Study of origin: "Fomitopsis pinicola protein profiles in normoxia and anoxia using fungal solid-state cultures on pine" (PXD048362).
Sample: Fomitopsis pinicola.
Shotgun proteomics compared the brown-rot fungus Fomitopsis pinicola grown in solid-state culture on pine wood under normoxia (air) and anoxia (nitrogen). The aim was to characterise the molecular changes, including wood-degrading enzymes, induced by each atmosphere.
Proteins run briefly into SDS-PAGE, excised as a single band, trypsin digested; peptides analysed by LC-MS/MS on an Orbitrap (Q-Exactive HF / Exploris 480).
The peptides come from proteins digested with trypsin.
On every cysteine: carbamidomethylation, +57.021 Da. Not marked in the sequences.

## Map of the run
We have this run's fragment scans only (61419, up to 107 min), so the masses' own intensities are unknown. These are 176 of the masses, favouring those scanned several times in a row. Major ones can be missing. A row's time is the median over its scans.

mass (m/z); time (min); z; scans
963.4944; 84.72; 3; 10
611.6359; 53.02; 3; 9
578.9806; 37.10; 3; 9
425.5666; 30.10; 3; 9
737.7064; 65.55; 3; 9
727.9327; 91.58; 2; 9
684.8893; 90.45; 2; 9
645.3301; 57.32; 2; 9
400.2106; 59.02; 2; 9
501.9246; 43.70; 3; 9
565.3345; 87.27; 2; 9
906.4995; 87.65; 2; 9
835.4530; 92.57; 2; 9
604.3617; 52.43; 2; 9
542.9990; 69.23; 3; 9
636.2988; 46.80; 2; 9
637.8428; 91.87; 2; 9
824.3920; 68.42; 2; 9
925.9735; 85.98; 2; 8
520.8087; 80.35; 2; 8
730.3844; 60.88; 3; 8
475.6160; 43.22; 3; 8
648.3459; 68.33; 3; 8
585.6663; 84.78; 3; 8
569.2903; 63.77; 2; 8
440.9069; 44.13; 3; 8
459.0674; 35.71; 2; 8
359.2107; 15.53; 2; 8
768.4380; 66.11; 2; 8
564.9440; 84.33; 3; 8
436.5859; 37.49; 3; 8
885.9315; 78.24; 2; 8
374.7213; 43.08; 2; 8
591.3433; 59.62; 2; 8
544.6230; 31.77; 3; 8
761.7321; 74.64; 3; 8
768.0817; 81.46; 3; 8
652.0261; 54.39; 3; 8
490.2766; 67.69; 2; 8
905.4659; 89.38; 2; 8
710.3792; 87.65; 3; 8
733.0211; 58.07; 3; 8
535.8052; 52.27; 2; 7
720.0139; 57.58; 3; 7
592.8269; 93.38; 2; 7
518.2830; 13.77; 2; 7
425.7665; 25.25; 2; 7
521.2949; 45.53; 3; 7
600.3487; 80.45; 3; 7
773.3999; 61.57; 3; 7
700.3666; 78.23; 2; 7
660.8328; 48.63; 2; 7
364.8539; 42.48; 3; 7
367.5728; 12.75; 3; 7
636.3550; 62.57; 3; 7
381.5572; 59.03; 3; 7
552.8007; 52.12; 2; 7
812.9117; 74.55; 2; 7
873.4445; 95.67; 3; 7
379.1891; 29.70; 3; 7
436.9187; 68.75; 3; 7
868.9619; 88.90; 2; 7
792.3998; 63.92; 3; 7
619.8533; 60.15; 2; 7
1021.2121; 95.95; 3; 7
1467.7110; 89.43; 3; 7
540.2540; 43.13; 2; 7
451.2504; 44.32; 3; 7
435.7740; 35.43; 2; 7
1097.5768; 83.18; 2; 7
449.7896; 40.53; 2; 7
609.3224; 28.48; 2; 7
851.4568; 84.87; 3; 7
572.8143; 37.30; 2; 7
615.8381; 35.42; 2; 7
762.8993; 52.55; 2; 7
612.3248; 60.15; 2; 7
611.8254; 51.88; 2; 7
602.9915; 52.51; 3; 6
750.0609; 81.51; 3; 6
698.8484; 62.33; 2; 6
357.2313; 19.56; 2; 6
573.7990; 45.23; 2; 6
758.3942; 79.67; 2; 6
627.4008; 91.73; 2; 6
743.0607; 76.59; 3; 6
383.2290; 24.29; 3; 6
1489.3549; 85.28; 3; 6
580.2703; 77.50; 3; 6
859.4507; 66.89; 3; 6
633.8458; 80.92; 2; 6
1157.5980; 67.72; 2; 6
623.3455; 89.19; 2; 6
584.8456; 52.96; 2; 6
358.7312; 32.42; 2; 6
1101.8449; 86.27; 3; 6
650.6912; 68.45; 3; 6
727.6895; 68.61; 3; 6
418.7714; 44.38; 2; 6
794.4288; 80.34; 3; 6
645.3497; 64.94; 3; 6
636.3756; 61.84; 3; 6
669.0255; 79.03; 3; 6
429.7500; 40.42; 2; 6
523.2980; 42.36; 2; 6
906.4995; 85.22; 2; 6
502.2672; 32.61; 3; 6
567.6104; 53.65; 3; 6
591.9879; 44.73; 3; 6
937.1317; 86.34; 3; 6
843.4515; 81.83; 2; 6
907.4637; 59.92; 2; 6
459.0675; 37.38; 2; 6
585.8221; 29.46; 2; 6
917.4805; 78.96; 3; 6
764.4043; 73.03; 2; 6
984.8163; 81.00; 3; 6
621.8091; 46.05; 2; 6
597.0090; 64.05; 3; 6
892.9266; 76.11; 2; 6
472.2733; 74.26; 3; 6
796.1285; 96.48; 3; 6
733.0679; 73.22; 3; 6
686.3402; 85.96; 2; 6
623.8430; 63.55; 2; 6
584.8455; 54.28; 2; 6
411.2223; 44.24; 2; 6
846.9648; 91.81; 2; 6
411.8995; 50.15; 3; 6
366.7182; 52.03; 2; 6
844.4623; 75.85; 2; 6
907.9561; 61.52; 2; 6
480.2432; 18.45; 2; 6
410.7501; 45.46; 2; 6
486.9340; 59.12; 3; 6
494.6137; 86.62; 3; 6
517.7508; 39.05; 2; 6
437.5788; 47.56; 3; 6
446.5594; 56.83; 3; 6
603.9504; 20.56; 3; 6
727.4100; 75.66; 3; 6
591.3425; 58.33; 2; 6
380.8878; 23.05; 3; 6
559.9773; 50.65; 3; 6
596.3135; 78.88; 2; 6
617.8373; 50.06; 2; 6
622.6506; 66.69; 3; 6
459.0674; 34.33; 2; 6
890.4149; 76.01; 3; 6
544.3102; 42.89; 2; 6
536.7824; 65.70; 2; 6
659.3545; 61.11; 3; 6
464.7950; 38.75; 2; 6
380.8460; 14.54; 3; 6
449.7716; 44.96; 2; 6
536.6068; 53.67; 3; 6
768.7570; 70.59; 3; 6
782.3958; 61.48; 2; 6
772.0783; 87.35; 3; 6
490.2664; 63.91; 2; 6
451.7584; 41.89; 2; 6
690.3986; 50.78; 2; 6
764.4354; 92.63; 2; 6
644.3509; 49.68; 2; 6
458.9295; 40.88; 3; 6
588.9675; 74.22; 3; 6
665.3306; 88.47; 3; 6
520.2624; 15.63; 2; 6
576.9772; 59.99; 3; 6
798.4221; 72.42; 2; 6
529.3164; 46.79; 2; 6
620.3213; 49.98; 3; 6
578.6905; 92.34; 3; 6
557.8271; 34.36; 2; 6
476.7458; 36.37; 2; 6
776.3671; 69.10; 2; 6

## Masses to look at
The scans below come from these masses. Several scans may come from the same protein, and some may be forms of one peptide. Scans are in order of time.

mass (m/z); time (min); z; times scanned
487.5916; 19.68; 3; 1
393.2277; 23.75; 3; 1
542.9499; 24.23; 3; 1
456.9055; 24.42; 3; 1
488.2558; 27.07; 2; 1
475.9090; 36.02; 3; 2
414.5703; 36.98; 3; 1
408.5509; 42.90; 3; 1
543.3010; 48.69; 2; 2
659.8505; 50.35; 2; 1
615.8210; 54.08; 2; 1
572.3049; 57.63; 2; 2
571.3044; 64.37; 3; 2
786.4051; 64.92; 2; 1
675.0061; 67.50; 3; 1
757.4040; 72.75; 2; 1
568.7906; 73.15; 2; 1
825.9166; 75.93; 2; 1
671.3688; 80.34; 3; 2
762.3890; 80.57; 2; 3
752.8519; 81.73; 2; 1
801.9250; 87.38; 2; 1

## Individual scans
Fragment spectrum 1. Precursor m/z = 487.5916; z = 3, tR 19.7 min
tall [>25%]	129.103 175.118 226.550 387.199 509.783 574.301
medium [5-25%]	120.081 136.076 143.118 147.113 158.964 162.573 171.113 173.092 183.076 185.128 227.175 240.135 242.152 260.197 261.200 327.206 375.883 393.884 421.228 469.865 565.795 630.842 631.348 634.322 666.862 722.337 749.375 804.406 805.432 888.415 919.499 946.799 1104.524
Rank 1: EALELRPAGHPDR
Confidence in the match: very high
Source protein: CHAT domain-containing protein (FOMPIDRAFT_83684, S8FYU5, Fomitopsis schrenkii)
Assigned peaks:
175.12	y1
387.20	y3
749.38	y7
509.78	y9 2+
574.30	y10 2+
630.84	y11 2+
565.80	y10-NH3 2+
183.08	b2-H2O
919.50	b9-H2O
173.09	a2
631.35	y11 2+ M+1

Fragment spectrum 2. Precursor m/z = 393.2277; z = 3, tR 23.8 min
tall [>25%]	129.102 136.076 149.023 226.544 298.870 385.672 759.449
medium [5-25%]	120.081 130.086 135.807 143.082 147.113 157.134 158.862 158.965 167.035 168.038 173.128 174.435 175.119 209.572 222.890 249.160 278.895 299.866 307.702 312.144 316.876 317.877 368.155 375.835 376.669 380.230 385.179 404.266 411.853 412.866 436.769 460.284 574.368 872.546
Rank 1: AAYLGQGLTKR
Confidence in the match: very high
Source protein: CHAT domain-containing protein (FOMPIDRAFT_83684, S8FYU5, Fomitopsis schrenkii)
Assigned peaks:
175.12	y1
404.27	y3
574.37	y5
759.45	y7
380.23	y7 2+
872.55	y8
436.77	y8 2+
143.08	b2
136.08	immonium Y

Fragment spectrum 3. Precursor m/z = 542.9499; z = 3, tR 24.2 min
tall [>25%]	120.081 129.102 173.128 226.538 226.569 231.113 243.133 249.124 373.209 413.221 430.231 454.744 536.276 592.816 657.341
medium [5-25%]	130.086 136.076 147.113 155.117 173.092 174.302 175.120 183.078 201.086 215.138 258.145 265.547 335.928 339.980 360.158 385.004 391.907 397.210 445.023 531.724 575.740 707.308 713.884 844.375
Rank 1: EALELYPTGHANRR
Confidence in the match: high
Source protein: CHAT domain-containing protein (FOMPIDRAFT_83684, S8FYU5, Fomitopsis schrenkii)
Assigned peaks:
175.12	y1
454.74	y8 2+
536.28	y9 2+
592.82	y10 2+
657.34	y11 2+
713.88	y12 2+
201.09	b2
397.21	y7-H2O 2+
183.08	b2-H2O
173.09	a2
136.08	immonium Y

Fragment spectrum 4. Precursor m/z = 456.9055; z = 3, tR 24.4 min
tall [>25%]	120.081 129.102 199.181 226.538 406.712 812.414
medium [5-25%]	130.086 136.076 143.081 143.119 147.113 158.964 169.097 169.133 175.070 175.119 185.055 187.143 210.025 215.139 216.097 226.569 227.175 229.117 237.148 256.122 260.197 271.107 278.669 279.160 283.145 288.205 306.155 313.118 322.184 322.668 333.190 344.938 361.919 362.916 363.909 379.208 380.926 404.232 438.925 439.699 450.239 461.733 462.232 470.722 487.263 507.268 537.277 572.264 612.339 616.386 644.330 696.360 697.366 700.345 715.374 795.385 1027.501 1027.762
Rank 1: LLDSQPAHQGFR
Confidence in the match: very high
Source protein: CHAT domain-containing protein (FOMPIDRAFT_83684, S8FYU5, Fomitopsis schrenkii)
Assigned peaks:
175.12	y1
322.18	y2
379.21	y3
507.27	y4
644.33	y5
322.67	y5 2+
715.37	y6
812.41	y7
406.71	y7 2+
1027.50	y9
227.18	b2
795.39	y7-NH3
462.23	y8-NH3 2+
199.18	a2
306.16	internal-PAH
120.08	immonium F

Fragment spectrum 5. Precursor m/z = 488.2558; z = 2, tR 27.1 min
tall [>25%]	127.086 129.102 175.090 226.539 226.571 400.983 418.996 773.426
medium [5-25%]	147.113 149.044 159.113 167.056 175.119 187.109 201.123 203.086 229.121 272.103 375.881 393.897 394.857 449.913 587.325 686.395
Rank 1: AMSVNNLAR
Confidence in the match: high
Source protein: CHAT domain-containing protein (FOMPIDRAFT_83684, S8FYU5, Fomitopsis schrenkii)
Assigned peaks:
175.12	y1
587.33	y5
686.40	y6
773.43	y7
203.09	b2
272.10	b3-H2O
175.09	a2

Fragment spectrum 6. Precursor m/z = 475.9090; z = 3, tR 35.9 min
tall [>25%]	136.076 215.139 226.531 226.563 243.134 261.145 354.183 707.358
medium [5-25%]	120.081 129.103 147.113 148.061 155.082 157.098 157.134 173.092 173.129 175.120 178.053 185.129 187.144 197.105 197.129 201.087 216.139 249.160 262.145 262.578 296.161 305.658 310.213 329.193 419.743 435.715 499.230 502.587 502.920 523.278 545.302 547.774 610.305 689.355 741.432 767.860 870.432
Rank 1: EALELYPSGHPGR
Confidence in the match: very high
Source protein: CHAT domain-containing protein (FOMPIDRAFT_83684, S8FYU5, Fomitopsis schrenkii)
Assigned peaks:
175.12	y1
329.19	y3
523.28	y5
262.15	y5 2+
610.31	y6
305.66	y6 2+
707.36	y7
354.18	y7 2+
870.43	y8
435.72	y8 2+
201.09	b2
689.36	y7-H2O
547.77	y10-H2O 2+
296.16	b3-H2O
173.09	a2
155.08	internal-PG
157.13	internal-AL-CO
185.13	internal-AL
215.14	internal-LE-CO
243.13	internal-LE
136.08	immonium Y

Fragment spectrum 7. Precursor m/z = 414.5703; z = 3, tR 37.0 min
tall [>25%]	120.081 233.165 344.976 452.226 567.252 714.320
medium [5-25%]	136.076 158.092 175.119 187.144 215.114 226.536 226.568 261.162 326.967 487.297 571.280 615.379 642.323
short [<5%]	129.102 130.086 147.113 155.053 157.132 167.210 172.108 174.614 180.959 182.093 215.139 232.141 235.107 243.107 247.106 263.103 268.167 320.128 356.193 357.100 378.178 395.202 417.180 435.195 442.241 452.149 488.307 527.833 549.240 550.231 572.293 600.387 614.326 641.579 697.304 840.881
Rank 1: RGLDEAIALQR
Confidence in the match: high
Source protein: CHAT domain-containing protein (FOMPIDRAFT_83684, S8FYU5, Fomitopsis schrenkii)
Assigned peaks:
175.12	y1
487.30	y4
600.39	y5
442.24	b4
571.28	b5
642.32	b6
158.09	y1-NH3
614.33	a6

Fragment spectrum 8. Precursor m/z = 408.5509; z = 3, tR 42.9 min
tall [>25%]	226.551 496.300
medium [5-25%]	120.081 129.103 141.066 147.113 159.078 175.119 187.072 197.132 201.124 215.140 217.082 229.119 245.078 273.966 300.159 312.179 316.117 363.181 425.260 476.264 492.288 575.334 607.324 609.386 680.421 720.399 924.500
Rank 1: ADLDEAIALHR
Confidence in the match: very high
Source protein: CHAT domain-containing protein (FOMPIDRAFT_83684, S8FYU5, Fomitopsis schrenkii)
Assigned peaks:
175.12	y1
312.18	y2
425.26	y3
496.30	y4
609.39	y5
680.42	y6
924.50	y8
187.07	b2
300.16	b3
159.08	a2
316.12	internal-DEA

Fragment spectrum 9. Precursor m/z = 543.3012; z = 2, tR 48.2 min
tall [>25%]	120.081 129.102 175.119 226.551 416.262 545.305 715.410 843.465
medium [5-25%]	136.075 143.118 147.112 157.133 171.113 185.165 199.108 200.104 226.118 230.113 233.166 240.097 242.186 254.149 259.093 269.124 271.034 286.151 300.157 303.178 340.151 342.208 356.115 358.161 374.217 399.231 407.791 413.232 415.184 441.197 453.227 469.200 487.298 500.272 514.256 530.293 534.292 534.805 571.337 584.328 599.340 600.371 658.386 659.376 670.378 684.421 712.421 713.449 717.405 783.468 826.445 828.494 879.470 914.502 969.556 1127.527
Compared with scan 7, this peptide measures about 156.10 Da lighter. Shared peaks include scan 7's y1 and y4. Shifted by that mass: scan 7's b5 to 415.18 (b4 here).
Rank 1: GLDEAIALQR
Confidence in the match: very high
Source protein: CHAT domain-containing protein (FOMPIDRAFT_83684, S8FYU5, Fomitopsis schrenkii)
Assigned peaks:
175.12	y1
303.18	y2
416.26	y3
487.30	y4
171.11	b2
415.18	b4
286.15	y2-NH3
399.23	y3-NH3
143.12	a2
534.29	p-H2O 2+
340.15	internal-LDE-H2O
358.16	internal-LDE
Looks chimeric with: LKEEVIAQGIELQR [z=3] - b2 242.19, b4 500.27, y4 545.31, b5 599.34, y5 658.39, b6 712.42, y6 715.41, y7 843.47, y8 914.50

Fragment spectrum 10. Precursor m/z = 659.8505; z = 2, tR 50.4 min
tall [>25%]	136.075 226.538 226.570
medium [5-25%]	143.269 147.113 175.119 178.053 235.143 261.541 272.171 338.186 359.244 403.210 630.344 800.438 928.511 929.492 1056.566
Rank 1: VYQQAVNLMPR
Confidence in the match: very high
Source protein: CHAT domain-containing protein (FOMPIDRAFT_83684, S8FYU5, Fomitopsis schrenkii)
Assigned peaks:
175.12	y1
272.17	y2
403.21	y3
630.34	y5
800.44	y7
928.51	y8
1056.57	y9
235.14	a2
136.08	immonium Y

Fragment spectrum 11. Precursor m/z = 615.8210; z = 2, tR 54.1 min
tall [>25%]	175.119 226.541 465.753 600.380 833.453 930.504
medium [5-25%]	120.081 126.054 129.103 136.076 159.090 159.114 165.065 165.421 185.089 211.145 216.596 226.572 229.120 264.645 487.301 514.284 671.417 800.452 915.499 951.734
Rank 1: SDLDEAIALQR
Confidence in the match: very high
Source protein: CHAT domain-containing protein (FOMPIDRAFT_83684, S8FYU5, Fomitopsis schrenkii)
Assigned peaks:
175.12	y1
487.30	y4
600.38	y5
671.42	y6
800.45	y7
915.50	y8

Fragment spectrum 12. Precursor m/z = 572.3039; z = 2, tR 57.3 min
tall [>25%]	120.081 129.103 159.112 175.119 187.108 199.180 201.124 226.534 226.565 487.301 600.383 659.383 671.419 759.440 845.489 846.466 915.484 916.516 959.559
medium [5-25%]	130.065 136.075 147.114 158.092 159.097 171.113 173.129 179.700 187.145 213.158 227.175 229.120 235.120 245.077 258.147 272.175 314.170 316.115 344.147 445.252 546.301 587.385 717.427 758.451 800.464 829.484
Compared with scan 11, the neutral mass is about 87.03 Da lighter. Shared peaks include scan 11's y1, y4, y5, y6, y7 and y8.
Rank 1: DLDEAIALQR
Confidence in the match: very high
Source protein: CHAT domain-containing protein (FOMPIDRAFT_83684, S8FYU5, Fomitopsis schrenkii)
Assigned peaks:
175.12	y1
487.30	y4
600.38	y5
671.42	y6
800.46	y7
915.48	y8
229.12	b2
344.15	b3
158.09	y1-NH3
201.12	a2
314.17	internal-EAI
316.12	internal-DEA
Looks chimeric with: LLSAVLTGVNR [z=2] - b2 227.18, y4 445.25, y5 546.30, y6 659.38, y7 758.45, y9 916.52

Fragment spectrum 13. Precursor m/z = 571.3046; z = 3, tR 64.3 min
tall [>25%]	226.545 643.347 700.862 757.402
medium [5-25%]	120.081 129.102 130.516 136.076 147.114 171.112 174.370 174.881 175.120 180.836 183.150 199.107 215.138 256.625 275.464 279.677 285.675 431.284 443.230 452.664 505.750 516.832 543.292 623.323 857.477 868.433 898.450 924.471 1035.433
Rank 1: TPLDSISIPDDLRNR
Confidence in the match: very high
Source protein: CHAT domain-containing protein (FOMPIDRAFT_83684, S8FYU5, Fomitopsis schrenkii)
Assigned peaks:
175.12	y1
279.68	y4 2+
443.23	y7 2+
543.29	y9 2+
643.35	y11 2+
700.86	y12 2+
757.40	y13 2+
199.11	b2
868.43	y7-NH3
171.11	a2

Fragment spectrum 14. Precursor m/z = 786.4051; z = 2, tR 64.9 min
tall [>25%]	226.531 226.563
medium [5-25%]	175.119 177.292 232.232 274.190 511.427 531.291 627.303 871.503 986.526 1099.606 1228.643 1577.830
Rank 1: QSQELDQLVQEVR
Confidence in the match: very high
Source protein: CHAT domain-containing protein (FOMPIDRAFT_83684, S8FYU5, Fomitopsis schrenkii)
Assigned peaks:
175.12	y1
274.19	y2
531.29	y4
871.50	y7
986.53	y8
1099.61	y9
1228.64	y10

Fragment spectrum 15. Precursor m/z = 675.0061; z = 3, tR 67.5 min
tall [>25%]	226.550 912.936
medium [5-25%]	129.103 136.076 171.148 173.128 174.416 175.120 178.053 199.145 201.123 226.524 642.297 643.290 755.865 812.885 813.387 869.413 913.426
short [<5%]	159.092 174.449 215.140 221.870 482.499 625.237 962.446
Rank 1: VVSLNNLANCLYDRSER
Confidence in the match: high
Source protein: CHAT domain-containing protein (FOMPIDRAFT_83684, S8FYU5, Fomitopsis schrenkii)
Assigned peaks:
175.12	y1
642.30	y10 2+
755.87	y12 2+
812.89	y13 2+
869.41	y14 2+
912.94	y15 2+
199.15	b2
171.15	a2
136.08	immonium Y
813.39	y13 2+ M+1

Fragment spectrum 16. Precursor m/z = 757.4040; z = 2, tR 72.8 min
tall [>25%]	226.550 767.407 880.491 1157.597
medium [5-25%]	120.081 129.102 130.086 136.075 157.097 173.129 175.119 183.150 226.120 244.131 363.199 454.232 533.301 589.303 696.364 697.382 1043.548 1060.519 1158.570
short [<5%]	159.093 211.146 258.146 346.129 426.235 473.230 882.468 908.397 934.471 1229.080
Rank 1: VGSLNYLAYGLSTR
Confidence in the match: very high
Source protein: CHAT domain-containing protein (FOMPIDRAFT_83684, S8FYU5, Fomitopsis schrenkii)
Assigned peaks:
175.12	y1
363.20	y3
533.30	y5
696.36	y6
767.41	y7
880.49	y8
1043.55	y9
1157.60	y10
157.10	b2
244.13	b3
226.12	b3-H2O
454.23	b5-NH3
129.10	a2
258.15	internal-GSL
136.08	immonium Y

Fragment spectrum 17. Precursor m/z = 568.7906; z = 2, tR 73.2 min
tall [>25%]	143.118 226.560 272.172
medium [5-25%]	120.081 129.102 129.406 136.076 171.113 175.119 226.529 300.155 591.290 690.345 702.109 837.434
Rank 1: GLEFVGFDPR
Confidence in the match: very high
Source protein: DUF866-domain-containing protein (FOMPIDRAFT_1028349, S8EIE2, Fomitopsis schrenkii)
Assigned peaks:
175.12	y1
272.17	y2
591.29	y5
837.43	y7
171.11	b2
300.16	b3
143.12	a2
120.08	immonium F

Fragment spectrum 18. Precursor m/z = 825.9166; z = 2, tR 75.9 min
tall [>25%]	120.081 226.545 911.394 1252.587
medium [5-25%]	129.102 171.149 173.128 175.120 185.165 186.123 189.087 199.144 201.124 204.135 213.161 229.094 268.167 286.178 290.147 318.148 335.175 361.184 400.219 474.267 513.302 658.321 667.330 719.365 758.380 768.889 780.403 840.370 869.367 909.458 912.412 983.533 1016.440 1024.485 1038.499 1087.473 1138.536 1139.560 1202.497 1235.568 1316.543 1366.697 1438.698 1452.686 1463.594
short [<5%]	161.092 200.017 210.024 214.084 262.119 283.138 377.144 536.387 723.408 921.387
Rank 1: VVSLNNLANCLYDR
Confidence in the match: very high
Source protein: CHAT domain-containing protein (FOMPIDRAFT_83684, S8FYU5, Fomitopsis schrenkii)
Assigned peaks:
175.12	y1
290.15	y2
840.37	y6
911.39	y7
1024.49	y8
1138.54	y9
1252.59	y10
1452.69	y12
199.14	b2
286.18	b3
513.30	b5
1235.57	y10-NH3
268.17	b3-H2O
723.41	b7-NH3
171.15	a2

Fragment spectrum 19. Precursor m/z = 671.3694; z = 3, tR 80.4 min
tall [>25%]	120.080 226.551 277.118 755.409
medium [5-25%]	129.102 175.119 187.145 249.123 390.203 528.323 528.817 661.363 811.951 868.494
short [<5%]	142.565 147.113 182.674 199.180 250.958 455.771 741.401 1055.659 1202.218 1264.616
Rank 1: FELLGNPADLNEAIALRR
Confidence in the match: high
Source protein: CHAT domain-containing protein (FOMPIDRAFT_83684, S8FYU5, Fomitopsis schrenkii)
Assigned peaks:
175.12	y1
528.32	y9 2+
755.41	y14 2+
811.95	y15 2+
868.49	y16 2+
277.12	b2
390.20	b3
661.36	y12-NH3 2+
249.12	a2
120.08	immonium F

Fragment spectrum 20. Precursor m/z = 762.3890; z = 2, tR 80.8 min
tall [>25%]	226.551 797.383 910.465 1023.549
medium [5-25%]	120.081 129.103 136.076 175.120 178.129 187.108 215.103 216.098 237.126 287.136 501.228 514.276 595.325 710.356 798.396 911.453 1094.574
Rank 1: no confident match

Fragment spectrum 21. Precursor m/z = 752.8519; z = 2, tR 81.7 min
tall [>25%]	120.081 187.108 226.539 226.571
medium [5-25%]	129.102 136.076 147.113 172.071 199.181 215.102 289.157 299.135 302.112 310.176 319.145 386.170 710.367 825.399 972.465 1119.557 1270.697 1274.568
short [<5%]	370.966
Rank 1: DVNGFFDSEALYK
Confidence in the match: very high
Source protein: AAA+ ATPase domain-containing protein (FOMPIDRAFT_1022234, S8EJV3, Fomitopsis schrenkii)
Assigned peaks:
147.11	y1
310.18	y2
710.37	y6
825.40	y7
972.47	y8
215.10	b2
386.17	b4
129.10	y1-H2O
187.11	a2
172.07	internal-NG
120.08	immonium F
136.08	immonium Y

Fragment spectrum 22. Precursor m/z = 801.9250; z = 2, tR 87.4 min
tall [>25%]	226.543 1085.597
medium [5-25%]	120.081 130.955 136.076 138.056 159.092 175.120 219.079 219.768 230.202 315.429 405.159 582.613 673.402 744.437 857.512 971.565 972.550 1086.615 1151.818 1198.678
Rank 1: AM(+15.99)WLNNLANGLLTR
Confidence in the match: very high
Source protein: CHAT domain-containing protein (FOMPIDRAFT_83684, S8FYU5, Fomitopsis schrenkii)
Assigned peaks:
175.12	y1
673.40	y6
744.44	y7
857.51	y8
971.57	y9
1085.60	y10
1198.68	y11
219.08	b2
405.16	b3
159.09	immonium W

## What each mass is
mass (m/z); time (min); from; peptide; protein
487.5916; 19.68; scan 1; EALELRPAGHPDR; CHAT domain-containing protein (S8FYU5)
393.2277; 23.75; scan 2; AAYLGQGLTKR; CHAT domain-containing protein (S8FYU5)
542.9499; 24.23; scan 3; EALELYPTGHANRR; CHAT domain-containing protein (S8FYU5)
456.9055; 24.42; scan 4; LLDSQPAHQGFR; CHAT domain-containing protein (S8FYU5)
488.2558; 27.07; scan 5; AMSVNNLAR; CHAT domain-containing protein (S8FYU5)
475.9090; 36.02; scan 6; EALELYPSGHPGR; CHAT domain-containing protein (S8FYU5)
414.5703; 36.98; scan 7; RGLDEAIALQR; CHAT domain-containing protein (S8FYU5)
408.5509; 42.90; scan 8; ADLDEAIALHR; CHAT domain-containing protein (S8FYU5)
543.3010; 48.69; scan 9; GLDEAIALQR; CHAT domain-containing protein (S8FYU5)
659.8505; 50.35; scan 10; VYQQAVNLMPR; CHAT domain-containing protein (S8FYU5)
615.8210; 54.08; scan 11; SDLDEAIALQR; CHAT domain-containing protein (S8FYU5)
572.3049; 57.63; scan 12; DLDEAIALQR; CHAT domain-containing protein (S8FYU5)
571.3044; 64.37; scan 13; TPLDSISIPDDLRNR; CHAT domain-containing protein (S8FYU5)
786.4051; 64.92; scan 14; QSQELDQLVQEVR; CHAT domain-containing protein (S8FYU5)
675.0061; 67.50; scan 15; VVSLNNLANCLYDRSER; CHAT domain-containing protein (S8FYU5)
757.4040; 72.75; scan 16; VGSLNYLAYGLSTR; CHAT domain-containing protein (S8FYU5)
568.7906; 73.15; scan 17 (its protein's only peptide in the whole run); GLEFVGFDPR; DUF866-domain-containing protein (S8EIE2) (rests on one peptide)
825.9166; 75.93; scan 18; VVSLNNLANCLYDR; CHAT domain-containing protein (S8FYU5)
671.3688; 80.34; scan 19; FELLGNPADLNEAIALRR; CHAT domain-containing protein (S8FYU5)
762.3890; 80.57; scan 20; not assigned; -
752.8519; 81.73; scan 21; DVNGFFDSEALYK; AAA+ ATPase domain-containing protein (S8EJV3)
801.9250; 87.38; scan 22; AM(+15.99)WLNNLANGLLTR; CHAT domain-containing protein (S8FYU5)

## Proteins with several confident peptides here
- Scans 1, 2, 3, 4, 5, 6, 7, 8, 9, 10, 11, 12, 13, 14, 15, 16, 18, 19 and 22: 19 peptides of CHAT domain-containing protein (FOMPIDRAFT_83684, S8FYU5, Fomitopsis schrenkii). These scans cover residues 42-66, 87-97, 132-142, 233-259, 291-299, 395-439, 471-487, 581-602, 651-665, 672-683 and 698-710 of its 983 residues.